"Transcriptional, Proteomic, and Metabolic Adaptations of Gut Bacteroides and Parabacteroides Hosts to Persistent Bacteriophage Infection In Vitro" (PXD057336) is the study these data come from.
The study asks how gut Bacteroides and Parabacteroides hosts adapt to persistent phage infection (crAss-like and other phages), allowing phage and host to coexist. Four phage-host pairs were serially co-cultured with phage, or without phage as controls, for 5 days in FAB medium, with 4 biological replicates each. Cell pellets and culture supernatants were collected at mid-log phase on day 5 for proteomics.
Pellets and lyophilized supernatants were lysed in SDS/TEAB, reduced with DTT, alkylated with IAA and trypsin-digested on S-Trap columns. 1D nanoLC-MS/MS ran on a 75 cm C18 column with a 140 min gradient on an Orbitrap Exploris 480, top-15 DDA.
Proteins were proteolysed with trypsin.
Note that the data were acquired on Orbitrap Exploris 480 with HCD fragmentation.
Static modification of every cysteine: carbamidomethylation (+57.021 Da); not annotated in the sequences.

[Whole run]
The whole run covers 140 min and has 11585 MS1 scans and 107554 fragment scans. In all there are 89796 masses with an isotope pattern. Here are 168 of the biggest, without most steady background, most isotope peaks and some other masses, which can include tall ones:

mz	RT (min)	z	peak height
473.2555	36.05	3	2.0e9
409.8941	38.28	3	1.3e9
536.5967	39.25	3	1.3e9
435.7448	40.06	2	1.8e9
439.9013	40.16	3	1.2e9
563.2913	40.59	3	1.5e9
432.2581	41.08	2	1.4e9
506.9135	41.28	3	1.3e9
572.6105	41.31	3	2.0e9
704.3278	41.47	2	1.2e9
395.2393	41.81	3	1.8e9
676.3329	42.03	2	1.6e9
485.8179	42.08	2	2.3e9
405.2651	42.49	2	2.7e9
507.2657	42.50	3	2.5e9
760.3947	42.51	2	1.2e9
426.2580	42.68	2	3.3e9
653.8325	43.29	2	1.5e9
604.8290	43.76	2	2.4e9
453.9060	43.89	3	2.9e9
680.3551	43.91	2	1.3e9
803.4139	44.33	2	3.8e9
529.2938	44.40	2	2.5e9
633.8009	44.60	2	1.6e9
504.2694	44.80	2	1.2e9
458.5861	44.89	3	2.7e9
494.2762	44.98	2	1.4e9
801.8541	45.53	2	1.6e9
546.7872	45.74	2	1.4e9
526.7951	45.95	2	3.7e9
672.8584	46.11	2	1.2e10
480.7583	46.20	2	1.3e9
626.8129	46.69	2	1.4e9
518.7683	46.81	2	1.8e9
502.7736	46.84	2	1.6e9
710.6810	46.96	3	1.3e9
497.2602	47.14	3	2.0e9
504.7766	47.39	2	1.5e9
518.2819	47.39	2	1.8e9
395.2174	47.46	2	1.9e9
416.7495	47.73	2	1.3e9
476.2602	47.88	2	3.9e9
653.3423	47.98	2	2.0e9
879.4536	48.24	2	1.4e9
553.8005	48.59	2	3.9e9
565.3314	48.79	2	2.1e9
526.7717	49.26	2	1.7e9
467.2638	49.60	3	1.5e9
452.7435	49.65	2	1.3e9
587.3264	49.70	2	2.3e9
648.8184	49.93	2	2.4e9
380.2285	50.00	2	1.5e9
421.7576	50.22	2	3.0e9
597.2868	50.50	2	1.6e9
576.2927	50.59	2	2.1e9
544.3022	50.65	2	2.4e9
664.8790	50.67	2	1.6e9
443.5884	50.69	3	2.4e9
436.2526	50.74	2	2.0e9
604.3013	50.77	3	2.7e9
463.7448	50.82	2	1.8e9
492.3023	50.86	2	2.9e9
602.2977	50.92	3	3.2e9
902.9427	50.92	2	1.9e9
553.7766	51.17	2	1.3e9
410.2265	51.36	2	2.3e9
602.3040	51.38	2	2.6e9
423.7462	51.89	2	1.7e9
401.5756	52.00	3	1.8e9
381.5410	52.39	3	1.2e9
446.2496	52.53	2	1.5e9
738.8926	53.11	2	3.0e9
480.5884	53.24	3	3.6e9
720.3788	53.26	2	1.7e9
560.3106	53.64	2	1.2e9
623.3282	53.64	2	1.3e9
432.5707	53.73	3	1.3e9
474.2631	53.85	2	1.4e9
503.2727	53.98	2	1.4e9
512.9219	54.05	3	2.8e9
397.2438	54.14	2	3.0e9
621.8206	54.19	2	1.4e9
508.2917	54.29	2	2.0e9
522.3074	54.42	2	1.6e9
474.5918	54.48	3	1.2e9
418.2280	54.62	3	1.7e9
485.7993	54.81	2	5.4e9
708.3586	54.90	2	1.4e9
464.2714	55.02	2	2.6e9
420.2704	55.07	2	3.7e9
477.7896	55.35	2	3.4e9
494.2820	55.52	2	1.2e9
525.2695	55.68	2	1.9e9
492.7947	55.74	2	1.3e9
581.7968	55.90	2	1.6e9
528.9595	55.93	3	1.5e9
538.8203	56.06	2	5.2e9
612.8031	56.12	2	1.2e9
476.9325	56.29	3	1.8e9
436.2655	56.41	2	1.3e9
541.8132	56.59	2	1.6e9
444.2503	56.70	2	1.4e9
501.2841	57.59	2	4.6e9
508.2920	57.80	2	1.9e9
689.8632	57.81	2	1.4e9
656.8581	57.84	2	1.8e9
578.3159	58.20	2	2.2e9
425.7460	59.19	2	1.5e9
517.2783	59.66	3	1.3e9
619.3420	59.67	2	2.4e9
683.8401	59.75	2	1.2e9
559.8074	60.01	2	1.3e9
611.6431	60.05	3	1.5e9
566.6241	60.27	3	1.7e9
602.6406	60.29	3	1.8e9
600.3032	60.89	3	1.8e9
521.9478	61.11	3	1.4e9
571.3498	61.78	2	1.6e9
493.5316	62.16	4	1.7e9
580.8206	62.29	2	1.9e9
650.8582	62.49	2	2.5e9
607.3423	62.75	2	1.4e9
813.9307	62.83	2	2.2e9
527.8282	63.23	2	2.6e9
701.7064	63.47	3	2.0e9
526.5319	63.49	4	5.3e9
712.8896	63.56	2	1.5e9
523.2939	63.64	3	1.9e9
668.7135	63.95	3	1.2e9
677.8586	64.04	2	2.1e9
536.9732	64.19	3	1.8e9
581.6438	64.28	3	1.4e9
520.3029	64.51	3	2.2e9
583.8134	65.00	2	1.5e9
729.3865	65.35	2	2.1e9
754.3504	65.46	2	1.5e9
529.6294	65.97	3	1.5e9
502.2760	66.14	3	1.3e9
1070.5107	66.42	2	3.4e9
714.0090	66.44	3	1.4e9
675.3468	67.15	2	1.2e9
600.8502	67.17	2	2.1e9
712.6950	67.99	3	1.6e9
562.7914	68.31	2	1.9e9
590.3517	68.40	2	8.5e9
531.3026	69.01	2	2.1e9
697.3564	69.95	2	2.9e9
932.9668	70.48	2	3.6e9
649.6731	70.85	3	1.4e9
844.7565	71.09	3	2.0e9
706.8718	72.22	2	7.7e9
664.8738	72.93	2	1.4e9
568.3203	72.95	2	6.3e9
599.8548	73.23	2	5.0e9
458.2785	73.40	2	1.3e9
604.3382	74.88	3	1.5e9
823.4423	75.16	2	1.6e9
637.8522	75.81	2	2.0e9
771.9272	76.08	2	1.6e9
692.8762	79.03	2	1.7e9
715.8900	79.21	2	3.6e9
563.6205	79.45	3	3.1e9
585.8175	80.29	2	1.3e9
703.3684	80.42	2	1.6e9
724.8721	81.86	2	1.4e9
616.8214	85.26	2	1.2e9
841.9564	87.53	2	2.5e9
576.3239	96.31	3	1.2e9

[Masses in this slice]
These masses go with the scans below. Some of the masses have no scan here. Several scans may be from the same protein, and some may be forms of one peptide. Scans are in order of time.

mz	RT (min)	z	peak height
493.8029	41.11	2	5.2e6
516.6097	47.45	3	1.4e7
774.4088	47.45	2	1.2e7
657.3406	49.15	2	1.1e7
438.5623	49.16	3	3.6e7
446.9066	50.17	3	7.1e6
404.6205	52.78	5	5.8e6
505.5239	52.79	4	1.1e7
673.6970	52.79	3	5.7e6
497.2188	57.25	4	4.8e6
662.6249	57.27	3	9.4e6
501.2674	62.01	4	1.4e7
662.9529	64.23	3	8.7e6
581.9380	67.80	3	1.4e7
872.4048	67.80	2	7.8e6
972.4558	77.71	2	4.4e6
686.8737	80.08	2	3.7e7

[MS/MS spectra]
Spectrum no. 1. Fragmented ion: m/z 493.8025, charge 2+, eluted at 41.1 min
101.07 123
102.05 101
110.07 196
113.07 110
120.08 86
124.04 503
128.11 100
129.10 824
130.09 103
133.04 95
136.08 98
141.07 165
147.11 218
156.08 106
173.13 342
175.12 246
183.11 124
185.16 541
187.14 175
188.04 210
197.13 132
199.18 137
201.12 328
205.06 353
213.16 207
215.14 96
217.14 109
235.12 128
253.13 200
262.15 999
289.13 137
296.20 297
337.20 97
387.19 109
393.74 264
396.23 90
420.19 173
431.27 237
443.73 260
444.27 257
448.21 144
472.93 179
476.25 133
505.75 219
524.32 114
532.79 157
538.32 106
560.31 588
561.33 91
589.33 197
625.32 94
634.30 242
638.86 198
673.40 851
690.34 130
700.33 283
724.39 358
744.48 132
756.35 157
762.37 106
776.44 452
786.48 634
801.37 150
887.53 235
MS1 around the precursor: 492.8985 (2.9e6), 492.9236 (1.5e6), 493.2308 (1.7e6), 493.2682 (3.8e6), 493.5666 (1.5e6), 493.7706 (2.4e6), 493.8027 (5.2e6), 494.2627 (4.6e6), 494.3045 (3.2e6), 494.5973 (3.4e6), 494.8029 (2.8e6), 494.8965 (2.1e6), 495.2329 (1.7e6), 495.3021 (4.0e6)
Assigned peaks: 673.40 [y6], 786.48 [y7], 560.31 [y5], 173.13 [a2], 201.12 [b2], 296.20 [b3-H2O], 393.74 [y7(2+)], 444.27 [y8(2+)], 175.12 [y1], 431.27 [y4], 887.53 [y8], 183.11 [b2-H2O], 538.32 [b5-H2O], 102.05 [E immonium], 337.20 [y6(2+)]
Best candidate: VTILEAGKR [very strong, 99%]

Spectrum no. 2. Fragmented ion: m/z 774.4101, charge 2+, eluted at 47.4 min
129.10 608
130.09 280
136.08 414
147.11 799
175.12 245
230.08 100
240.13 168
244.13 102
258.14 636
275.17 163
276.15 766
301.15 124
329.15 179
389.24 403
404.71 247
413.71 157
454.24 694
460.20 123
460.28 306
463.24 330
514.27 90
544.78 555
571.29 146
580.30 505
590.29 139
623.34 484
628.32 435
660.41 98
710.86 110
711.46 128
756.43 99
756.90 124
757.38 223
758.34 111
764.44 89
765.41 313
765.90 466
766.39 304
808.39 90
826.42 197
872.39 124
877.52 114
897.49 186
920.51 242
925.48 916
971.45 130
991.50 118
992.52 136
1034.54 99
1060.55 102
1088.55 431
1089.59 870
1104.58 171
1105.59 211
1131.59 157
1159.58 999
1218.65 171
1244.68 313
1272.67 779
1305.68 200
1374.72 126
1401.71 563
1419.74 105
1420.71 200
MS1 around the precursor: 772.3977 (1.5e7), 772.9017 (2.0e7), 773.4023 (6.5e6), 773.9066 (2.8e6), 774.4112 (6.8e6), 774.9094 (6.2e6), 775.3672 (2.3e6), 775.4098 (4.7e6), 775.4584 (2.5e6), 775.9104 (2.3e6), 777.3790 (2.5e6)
Assigned peaks: 1159.58 [b11], 925.48 [b9], 147.11 [y1], 1272.67 [b12], 276.15 [y2], 454.24 [b9-H2O(2+)], 258.14 [y2-H2O], 129.10 [y1-H2O], 1401.71 [b13], 544.78 [b10(2+)], 580.30 [b11(2+)], 623.34 [y5], 765.90 [p-NH3(2+)], 628.32 [b6], 1088.55 [b10], 136.08 [Y immonium], 389.24 [y3], 463.24 [b9(2+)], 1244.68 [a12], 765.41 [p-H2O(2+)], 460.28 [y4], 130.09 [y1-NH3], 404.71 [b8-H2O(2+)], 920.51 [y8], 826.42 [b8], 897.49 [a9], 413.71 [b8(2+)], 1131.59 [a11], 571.29 [b11-H2O(2+)], 1060.55 [a10], 1034.54 [y9], 514.27 [b5]
Best candidate: SRGNVNPTVYAIEK [very strong, 99%]

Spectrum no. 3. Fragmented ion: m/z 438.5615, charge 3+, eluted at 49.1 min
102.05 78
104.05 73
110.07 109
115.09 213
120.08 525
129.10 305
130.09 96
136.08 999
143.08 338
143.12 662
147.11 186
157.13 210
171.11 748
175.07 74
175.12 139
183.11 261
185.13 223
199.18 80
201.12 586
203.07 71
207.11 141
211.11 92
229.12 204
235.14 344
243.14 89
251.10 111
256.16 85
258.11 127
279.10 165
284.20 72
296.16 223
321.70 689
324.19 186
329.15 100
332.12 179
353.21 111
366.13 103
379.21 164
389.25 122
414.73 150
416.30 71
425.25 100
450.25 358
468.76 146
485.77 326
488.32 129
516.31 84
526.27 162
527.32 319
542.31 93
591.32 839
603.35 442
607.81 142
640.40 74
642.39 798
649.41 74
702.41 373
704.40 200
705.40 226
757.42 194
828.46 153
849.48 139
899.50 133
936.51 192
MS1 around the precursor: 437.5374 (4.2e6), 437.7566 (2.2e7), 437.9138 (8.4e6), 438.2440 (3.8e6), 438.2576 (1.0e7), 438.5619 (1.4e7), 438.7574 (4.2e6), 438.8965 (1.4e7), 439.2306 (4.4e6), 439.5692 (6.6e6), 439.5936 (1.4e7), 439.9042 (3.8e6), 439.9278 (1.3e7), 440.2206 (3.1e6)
Assigned peaks: 136.08 [Y immonium], 120.08 [F immonium], 603.35 [y5], 702.41 [y6], 235.14 [a2], 129.10 [y1-H2O], 936.51 [y8], 147.11 [y1], 526.27 [y9(2+)], 468.76 [y8(2+)], 607.81 [y10(2+)], 849.48 [y7], 488.32 [y4], 389.25 [y3], 366.13 [int. YDS], 329.15 [int. DVN], 425.25 [y7(2+)], 130.09 [y1-NH3]
Best candidate: VYDSFVDVNKK [very strong, 99%]

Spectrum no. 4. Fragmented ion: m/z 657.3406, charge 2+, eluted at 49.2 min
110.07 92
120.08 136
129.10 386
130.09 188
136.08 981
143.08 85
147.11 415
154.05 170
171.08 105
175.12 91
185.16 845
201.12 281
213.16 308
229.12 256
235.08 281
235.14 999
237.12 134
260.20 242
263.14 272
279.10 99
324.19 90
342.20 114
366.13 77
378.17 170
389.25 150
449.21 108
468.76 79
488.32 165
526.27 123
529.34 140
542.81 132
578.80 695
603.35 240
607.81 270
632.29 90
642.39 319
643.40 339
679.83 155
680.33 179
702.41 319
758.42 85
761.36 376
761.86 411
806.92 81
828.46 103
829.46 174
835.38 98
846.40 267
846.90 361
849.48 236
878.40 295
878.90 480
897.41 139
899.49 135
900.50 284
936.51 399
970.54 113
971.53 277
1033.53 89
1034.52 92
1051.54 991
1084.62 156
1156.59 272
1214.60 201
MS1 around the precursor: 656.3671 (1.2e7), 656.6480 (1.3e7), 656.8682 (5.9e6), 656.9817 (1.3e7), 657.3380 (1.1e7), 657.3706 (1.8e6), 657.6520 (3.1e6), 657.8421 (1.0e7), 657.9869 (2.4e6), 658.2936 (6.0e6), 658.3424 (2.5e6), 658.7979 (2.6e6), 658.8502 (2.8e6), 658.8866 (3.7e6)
Same neutral mass as scan 3, at another charge and at about the same time. The peaks in common include that scan's y4, y5, y6, y7, y8, y8(2+), y9(2+) and y10(2+).
Assigned peaks: 235.14 [a2], 1051.54 [y9], 136.08 [Y immonium], 147.11 [y1], 936.51 [y8], 129.10 [y1-H2O], 702.41 [y6], 263.14 [b2], 607.81 [y10(2+)], 603.35 [y5], 849.48 [y7], 1214.60 [y10], 130.09 [y1-NH3], 378.17 [b3], 488.32 [y4], 389.25 [y3], 120.08 [F immonium], 526.27 [y9(2+)], 1033.53 [y9-H2O], 468.76 [y8(2+)], 366.13 [int. YDS]
Best candidate: VYDSFVDVNKK [very strong, 99%]

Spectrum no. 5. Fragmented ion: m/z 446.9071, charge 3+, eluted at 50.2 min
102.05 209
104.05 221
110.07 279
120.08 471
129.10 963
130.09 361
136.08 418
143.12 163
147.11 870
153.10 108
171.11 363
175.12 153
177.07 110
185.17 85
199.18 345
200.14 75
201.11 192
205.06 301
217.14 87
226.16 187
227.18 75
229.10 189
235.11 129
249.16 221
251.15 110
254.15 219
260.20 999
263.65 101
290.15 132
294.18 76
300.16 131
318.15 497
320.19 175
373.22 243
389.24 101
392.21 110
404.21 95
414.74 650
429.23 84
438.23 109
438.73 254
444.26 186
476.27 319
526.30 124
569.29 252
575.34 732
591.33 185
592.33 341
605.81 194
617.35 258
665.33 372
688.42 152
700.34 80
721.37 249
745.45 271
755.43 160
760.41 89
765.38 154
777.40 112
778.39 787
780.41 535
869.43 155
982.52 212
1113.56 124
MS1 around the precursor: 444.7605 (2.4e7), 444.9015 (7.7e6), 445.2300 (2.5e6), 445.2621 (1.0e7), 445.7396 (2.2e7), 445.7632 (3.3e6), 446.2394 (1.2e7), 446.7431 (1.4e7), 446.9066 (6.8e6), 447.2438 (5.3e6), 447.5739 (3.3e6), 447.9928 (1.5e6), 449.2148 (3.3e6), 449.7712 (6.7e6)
Assigned peaks: 129.10 [y1-H2O], 147.11 [y1], 130.09 [y1-NH3], 110.07 [H immonium], 104.05 [M immonium], 982.52 [y8], 102.05 [E immonium], 605.81 [y10(2+)], 226.16 [b2], 320.19 [y5(2+)], 869.43 [y7], 1113.56 [y9], 526.30 [y4], 389.24 [y3], 263.65 [y4(2+)], 404.21 [y10(3+)], 700.34 [b6]
Best candidate: KPMIDDLHLEK [very strong, 98%]

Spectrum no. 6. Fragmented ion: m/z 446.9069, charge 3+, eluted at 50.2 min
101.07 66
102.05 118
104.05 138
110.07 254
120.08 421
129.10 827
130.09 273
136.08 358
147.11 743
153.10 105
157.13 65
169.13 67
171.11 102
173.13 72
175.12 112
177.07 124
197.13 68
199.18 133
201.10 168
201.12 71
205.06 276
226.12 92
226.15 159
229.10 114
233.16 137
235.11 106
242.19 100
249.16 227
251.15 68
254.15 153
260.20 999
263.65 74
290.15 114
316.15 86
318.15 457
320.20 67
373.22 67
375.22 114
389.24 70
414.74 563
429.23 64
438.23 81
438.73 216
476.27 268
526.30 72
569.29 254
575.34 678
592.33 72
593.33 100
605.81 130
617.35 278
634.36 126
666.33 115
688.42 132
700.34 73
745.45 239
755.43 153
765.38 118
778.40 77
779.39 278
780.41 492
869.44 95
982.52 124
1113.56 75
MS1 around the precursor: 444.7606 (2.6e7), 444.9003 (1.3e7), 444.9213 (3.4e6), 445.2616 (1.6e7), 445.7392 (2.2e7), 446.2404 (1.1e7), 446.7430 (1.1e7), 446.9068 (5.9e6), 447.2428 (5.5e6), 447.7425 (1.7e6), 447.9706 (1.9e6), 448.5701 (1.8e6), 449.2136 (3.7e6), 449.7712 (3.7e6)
Same precursor as scan 5 and at about the same time. Recurring here: that scan's y3, y4, y4(2+), y5(2+), y7, y8, y9 and y10(2+).
Assigned peaks: 129.10 [y1-H2O], 147.11 [y1], 130.09 [y1-NH3], 110.07 [H immonium], 226.15 [b2], 104.05 [M immonium], 605.81 [y10(2+)], 982.52 [y8], 102.05 [E immonium], 869.44 [y7], 1113.56 [y9], 263.65 [y4(2+)], 700.34 [b6], 526.30 [y4], 389.24 [y3], 320.20 [y5(2+)]
Best candidate: KPMIDDLHLEK [strong, 95%]

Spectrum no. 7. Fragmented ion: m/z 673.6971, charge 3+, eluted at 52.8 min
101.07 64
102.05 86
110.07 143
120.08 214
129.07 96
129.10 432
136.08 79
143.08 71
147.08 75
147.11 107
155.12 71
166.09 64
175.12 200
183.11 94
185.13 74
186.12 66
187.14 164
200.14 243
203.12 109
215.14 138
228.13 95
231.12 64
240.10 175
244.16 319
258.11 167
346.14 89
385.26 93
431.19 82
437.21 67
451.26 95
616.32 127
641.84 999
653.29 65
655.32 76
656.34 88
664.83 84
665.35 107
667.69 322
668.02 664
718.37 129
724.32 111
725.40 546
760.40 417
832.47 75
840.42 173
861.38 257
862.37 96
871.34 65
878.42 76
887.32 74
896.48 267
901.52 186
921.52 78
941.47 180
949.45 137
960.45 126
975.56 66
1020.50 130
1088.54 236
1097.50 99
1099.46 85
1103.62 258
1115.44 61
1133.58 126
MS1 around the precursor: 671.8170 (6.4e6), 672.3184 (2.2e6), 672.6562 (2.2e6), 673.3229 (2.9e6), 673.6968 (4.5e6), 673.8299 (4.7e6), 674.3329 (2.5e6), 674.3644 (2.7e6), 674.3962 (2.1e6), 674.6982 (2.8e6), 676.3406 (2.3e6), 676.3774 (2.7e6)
Assigned peaks: 668.02 [p-NH3(3+)], 760.40 [y13(2+)], 667.69 [p-H2O(3+)], 896.48 [y16(2+)], 861.38 [y7], 200.14 [a2], 120.08 [F immonium], 175.12 [y1], 110.07 [H immonium], 960.45 [y8], 724.32 [y6], 1097.50 [y9], 228.13 [b2], 431.19 [y7(2+)], 437.21 [y3], 653.29 [y5], 101.07 [a1]
Best candidate: QVSGKPLVIHVHATDFDR [very strong, 99%]
Another precursor seems to contribute: EQFTDPNEPIR, 2+, precursor 673.32. Ions: 258.11 [b2], 385.26 [y3], 725.40 [y6], 840.42 [y7], 941.47 [y8], 1088.54 [y9]

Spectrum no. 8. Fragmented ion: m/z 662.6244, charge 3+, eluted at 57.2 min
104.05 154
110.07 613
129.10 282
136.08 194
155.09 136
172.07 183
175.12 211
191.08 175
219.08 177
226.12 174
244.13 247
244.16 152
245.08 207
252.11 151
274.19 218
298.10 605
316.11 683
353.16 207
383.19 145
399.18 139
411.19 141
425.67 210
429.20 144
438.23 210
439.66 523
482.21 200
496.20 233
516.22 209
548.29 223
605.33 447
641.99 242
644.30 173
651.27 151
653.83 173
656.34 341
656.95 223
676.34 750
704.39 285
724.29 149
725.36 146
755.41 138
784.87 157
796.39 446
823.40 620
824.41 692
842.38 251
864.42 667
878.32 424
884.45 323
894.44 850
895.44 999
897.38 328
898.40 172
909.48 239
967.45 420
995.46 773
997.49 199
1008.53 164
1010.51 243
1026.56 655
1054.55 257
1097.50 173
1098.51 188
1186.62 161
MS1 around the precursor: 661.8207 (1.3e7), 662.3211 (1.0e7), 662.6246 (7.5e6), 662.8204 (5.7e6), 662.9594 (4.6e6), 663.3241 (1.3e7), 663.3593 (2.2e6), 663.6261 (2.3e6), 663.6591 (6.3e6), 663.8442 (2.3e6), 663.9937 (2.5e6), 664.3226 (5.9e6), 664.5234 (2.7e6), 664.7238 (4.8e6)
Assigned peaks: 995.46 [y8], 864.42 [y7], 110.07 [H immonium], 439.66 [b8(2+)], 605.33 [y5], 878.32 [b8], 897.38 [b16-H2O(2+)], 704.39 [y6], 842.38 [y14(2+)], 496.20 [b9(2+)], 656.95 [p-NH3(3+)], 175.12 [y1], 172.07 [b2], 784.87 [y13(2+)], 104.05 [M immonium]
Best candidate: NGMDHADHIMCVSELTR [very strong, 99%]
Another precursor seems to contribute: EDAIAFGATGGTGR, 2+, precursor 661.82. Ions: 245.08 [b2], 316.11 [b3], 429.20 [b4], 676.34 [y8], 823.40 [y9], 894.44 [y10]

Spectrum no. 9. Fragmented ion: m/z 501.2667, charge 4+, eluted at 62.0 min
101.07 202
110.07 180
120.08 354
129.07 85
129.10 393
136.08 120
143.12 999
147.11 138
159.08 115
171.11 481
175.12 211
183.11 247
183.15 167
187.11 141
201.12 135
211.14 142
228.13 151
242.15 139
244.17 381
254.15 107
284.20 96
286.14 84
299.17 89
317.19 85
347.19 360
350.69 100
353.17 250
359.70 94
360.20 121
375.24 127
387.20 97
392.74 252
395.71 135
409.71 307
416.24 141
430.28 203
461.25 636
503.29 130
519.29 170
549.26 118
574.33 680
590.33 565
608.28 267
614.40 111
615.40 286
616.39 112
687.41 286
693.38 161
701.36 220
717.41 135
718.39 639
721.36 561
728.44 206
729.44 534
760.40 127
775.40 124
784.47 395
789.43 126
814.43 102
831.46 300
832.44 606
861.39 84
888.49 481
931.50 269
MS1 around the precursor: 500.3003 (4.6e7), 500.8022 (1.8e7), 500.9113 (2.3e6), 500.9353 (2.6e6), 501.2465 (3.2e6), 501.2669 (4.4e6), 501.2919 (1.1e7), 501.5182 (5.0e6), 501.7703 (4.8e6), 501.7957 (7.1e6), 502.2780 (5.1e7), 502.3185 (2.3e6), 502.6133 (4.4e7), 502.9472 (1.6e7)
Assigned peaks: 120.08 [F immonium], 183.11 [a2], 175.12 [y1], 101.07 [Q immonium], 110.07 [H immonium], 760.40 [y13(2+)], 549.26 [y9(2+)], 861.39 [y7]
Best candidate: (-17.03)-QVSGKPLVIHVHATDFDR [weak, 50%]
Another precursor seems to contribute: LGIQAFQPK, 2+, precursor 501.29. Ions: 147.11 [y1], 171.11 [b2], 244.17 [y2], 284.20 [b3], 519.29 [y4], 590.33 [y5], 718.39 [y6], 888.49 [y8]

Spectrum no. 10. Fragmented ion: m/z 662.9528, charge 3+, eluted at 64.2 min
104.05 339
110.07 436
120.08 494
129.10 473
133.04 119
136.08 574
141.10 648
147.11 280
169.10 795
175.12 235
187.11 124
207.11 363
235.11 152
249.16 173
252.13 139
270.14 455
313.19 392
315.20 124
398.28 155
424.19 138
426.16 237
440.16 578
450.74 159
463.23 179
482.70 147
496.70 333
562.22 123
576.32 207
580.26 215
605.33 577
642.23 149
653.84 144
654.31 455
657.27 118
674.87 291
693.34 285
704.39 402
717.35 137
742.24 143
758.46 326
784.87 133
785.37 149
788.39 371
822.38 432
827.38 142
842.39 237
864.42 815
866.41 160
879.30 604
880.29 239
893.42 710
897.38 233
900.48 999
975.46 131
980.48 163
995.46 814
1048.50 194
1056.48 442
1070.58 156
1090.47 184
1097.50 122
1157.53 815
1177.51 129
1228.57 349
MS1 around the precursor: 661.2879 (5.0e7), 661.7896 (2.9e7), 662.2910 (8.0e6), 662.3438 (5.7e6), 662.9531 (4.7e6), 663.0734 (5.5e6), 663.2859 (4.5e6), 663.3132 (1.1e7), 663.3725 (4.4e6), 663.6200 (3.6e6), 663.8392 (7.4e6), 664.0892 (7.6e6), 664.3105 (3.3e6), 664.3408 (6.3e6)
Against scan 8, this peptide measures about 0.99 Da heavier. Recurring here: scan 8's y1, y5, y6, y7, y8, y13(2+) and y14(2+). Shifted by that mass, divided by the ion's charge: that scan's b8 to 879.30, b8(2+) to 440.16, b9(2+) to 496.70.
Assigned peaks: 864.42 [y7], 995.46 [y8], 879.30 [b8], 440.16 [b8(2+)], 605.33 [y5], 110.07 [H immonium], 704.39 [y6], 1228.57 [y10-NH3], 104.05 [M immonium], 496.70 [b9(2+)], 842.39 [y14(2+)], 175.12 [y1], 785.37 [y13(2+)+i], 642.23 [b11(2+)], 742.24 [b7], 784.87 [y13(2+)], 562.22 [b10(2+)], 133.04 [C(cam) immonium]
Best candidate: N(+0.98)GMDHADHIMCVSELTR [strong, 95%]

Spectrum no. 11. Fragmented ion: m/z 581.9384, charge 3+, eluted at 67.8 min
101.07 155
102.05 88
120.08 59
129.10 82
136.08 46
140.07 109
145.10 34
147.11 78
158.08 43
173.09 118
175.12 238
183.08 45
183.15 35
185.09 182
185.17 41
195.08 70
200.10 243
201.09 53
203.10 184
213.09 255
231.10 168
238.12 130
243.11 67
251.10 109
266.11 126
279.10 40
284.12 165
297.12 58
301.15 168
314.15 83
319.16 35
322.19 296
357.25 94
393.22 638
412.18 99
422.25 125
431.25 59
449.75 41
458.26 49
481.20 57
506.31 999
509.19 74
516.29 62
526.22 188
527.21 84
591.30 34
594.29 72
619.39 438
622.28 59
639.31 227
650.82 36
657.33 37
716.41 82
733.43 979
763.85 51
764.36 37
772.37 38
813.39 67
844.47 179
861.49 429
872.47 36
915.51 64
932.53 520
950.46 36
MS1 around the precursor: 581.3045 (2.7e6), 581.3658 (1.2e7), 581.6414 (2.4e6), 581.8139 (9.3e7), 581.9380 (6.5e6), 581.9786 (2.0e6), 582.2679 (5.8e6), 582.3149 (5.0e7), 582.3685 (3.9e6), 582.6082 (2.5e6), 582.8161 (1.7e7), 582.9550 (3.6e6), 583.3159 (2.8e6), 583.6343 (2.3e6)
Assigned peaks: 393.22 [y3], 322.19 [y2], 175.12 [y1], 301.15 [a3], 101.07 [Q immonium], 173.09 [a2], 102.05 [E immonium], 594.29 [y10(2+)], 813.39 [y7], 120.08 [F immonium], 201.09 [b2], 763.85 [y13-NH3(2+)], 183.08 [b2-H2O], 772.37 [y13(2+)], 650.82 [y11(2+)], 319.16 [y5-H2O(2+)]
Best candidate: AEQDLMDKGTDFAFR [very strong, 99%]
Another precursor seems to contribute: ETAQNILAFR, 2+, precursor 581.81. Ions: 231.10 [b2], 506.31 [y4], 619.39 [y5], 733.43 [y6], 861.49 [y7], 932.53 [y8]

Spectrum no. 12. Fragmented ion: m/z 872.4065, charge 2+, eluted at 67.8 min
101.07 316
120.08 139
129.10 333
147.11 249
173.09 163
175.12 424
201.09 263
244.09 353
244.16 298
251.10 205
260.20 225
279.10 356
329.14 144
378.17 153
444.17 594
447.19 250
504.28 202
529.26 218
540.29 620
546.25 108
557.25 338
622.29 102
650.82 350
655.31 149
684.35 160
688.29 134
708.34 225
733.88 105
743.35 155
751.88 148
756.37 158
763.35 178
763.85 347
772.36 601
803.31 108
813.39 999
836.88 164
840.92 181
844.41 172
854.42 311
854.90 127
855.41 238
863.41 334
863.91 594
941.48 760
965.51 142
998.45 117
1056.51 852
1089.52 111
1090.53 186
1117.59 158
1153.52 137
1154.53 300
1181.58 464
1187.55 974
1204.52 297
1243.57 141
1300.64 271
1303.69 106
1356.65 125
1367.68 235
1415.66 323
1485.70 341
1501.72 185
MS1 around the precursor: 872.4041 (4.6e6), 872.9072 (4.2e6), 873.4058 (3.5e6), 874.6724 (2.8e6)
The same neutral mass as scan 11, at another charge and at about the same time. The peaks in common include scan 11's b2, y1, y7, y11(2+) and y13(2+).
Assigned peaks: 813.39 [y7], 1187.55 [y10], 1056.51 [y9], 941.48 [y8], 540.29 [y4], 772.36 [y13(2+)], 444.17 [b4], 175.12 [y1], 244.09 [int. QD], 650.82 [y11(2+)], 763.85 [y13-NH3(2+)], 557.25 [b5], 1415.66 [y12], 101.07 [Q immonium], 1204.52 [b11], 1300.64 [y11], 201.09 [b2], 708.34 [y12(2+)], 529.26 [a5], 763.35 [y13-H2O(2+)], 836.88 [y14(2+)], 173.09 [a2], 756.37 [y6], 655.31 [y5], 329.14 [b3], 120.08 [F immonium], 688.29 [b6]
Best candidate: AEQDLMDKGTDFAFR [very strong, 99%]

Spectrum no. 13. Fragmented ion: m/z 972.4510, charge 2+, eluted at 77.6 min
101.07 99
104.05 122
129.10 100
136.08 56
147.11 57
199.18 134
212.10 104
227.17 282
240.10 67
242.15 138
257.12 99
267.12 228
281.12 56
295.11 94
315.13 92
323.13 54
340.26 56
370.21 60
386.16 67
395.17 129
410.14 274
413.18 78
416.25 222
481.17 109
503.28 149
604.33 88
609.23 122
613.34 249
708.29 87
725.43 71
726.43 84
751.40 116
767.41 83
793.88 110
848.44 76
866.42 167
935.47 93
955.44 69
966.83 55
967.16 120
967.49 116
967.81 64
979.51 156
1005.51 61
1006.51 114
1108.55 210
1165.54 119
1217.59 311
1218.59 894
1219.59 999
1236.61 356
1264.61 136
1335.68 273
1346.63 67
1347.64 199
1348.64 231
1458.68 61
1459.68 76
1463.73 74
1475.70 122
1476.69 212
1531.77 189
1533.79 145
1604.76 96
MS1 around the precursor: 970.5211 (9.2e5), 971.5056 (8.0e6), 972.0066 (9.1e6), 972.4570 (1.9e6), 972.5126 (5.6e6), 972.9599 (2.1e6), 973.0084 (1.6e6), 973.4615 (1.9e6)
Assigned peaks: 1219.59 [y11-NH3], 1218.59 [y11-H2O], 1236.61 [y11], 410.14 [b3], 1335.68 [y12], 267.12 [a2], 416.25 [y4], 1108.55 [y10], 866.42 [y8], 979.51 [y9], 503.28 [y5], 104.05 [M immonium], 609.23 [b5], 751.40 [y7], 481.17 [b4], 129.10 [y1-H2O], 101.07 [Q immonium], 295.11 [b2], 315.13 [int. DAQ], 604.33 [y6], 1463.73 [y13], 147.11 [y1], 136.08 [Y immonium]
Best candidate: MYDAQVQELDFTSPTAK [very strong, 99%]
Another precursor seems to contribute: LLIQQEPDASSFPNGGIR, 2+, precursor 971.51. Ions: 227.17 [b2], 340.26 [b3], 613.34 [y6], 1005.51 [y10], 1217.59 [y12], 1346.63 [y13]

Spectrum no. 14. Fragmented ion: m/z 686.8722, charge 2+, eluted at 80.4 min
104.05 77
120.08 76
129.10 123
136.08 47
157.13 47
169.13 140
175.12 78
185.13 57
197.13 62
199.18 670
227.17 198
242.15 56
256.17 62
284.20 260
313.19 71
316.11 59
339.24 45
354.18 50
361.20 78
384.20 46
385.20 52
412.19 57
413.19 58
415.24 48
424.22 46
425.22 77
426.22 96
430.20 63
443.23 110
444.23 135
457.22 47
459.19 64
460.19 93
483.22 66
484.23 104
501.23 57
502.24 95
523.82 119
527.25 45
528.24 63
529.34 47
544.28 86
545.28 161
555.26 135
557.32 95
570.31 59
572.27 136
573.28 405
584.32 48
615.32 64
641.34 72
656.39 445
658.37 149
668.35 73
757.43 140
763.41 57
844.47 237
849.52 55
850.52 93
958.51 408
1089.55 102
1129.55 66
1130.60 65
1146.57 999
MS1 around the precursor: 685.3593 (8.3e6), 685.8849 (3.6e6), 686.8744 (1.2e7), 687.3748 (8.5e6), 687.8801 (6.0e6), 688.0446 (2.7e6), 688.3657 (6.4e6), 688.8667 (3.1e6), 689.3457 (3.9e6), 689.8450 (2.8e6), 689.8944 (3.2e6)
Assigned peaks: 1146.57 [y10], 199.18 [a2], 656.39 [y5], 958.51 [y8], 284.20 [b3], 844.47 [y7], 227.17 [b2], 545.28 [y9(2+)], 757.43 [y6], 169.13 [int. PV-CO], 1089.55 [y9], 361.20 [y2], 175.12 [y1], 104.05 [M immonium], 1129.55 [y10-NH3], 197.13 [int. PV], 415.24 [b4]
Best candidate: IIGMNSTPVVWR [very strong, 99%]

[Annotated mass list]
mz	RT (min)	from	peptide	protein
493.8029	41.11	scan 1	VTILEAGKR	Mercuric reductase (A0A6N2R5Y6)
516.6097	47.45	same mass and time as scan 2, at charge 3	SRGNVNPTVYAIEK	Glycosyltransferase family 1 protein (A0A3E4L0K0)
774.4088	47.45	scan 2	SRGNVNPTVYAIEK	Glycosyltransferase family 1 protein (A0A3E4L0K0)
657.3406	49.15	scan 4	VYDSFVDVNKK	Serpin family protein (A0AAQ0LJZ9)
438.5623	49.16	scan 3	VYDSFVDVNKK	Serpin family protein (A0AAQ0LJZ9)
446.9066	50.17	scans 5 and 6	KPMIDDLHLEK	Mercuric reductase (A0A6N2R5Y6)
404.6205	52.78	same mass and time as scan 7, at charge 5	QVSGKPLVIHVHATDFDR	Glycosyltransferase family 1 protein (A0A3E4L0K0)
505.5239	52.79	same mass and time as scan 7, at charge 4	QVSGKPLVIHVHATDFDR	Glycosyltransferase family 1 protein (A0A3E4L0K0)
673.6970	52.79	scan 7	QVSGKPLVIHVHATDFDR	Glycosyltransferase family 1 protein (A0A3E4L0K0)
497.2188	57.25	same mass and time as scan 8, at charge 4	NGMDHADHIMCVSELTR	Glycosyltransferase family 1 protein (A0A3E4L0K0)
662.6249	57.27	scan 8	NGMDHADHIMCVSELTR	Glycosyltransferase family 1 protein (A0A3E4L0K0)
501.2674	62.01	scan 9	(-17.03)-QVSGKPLVIHVHATDFDR (only a guess)	Glycosyltransferase family 1 protein (A0A3E4L0K0), if the peptide is right
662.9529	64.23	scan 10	N(+0.98)GMDHADHIMCVSELTR	Glycosyltransferase family 1 protein (A0A3E4L0K0)
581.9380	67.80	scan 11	AEQDLMDKGTDFAFR	Serpin family protein (A0AAQ0LJZ9)
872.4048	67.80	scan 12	AEQDLMDKGTDFAFR	Serpin family protein (A0AAQ0LJZ9)
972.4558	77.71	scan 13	MYDAQVQELDFTSPTAK	Serpin family protein (A0AAQ0LJZ9)
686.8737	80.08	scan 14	IIGMNSTPVVWR	Glycosyltransferase family 1 protein (A0A3E4L0K0)

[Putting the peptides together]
- Scans 1, 5 and 6: 2 peptides of Mercuric reductase (merA_1, A0A6N2R5Y6, Bacteroides intestinalis). These scans cover residues 200-208 and 275-285 of its 462 residues.
- Scans 2, 7, 8, 10 and 14: 4 peptides of Glycosyltransferase family 1 protein (DWX27_15070, A0A3E4L0K0, Bacteroides intestinalis). These scans cover residues 55-66 and 157-205 of its 423 residues. Scan 9 may belong here too.
- Scans 3, 4, 11, 12 and 13: 3 peptides of Serpin family protein (DWX27_21240, A0AAQ0LJZ9, Bacteroides intestinalis). These scans cover residues 40-54 and 145-172 of its 413 residues.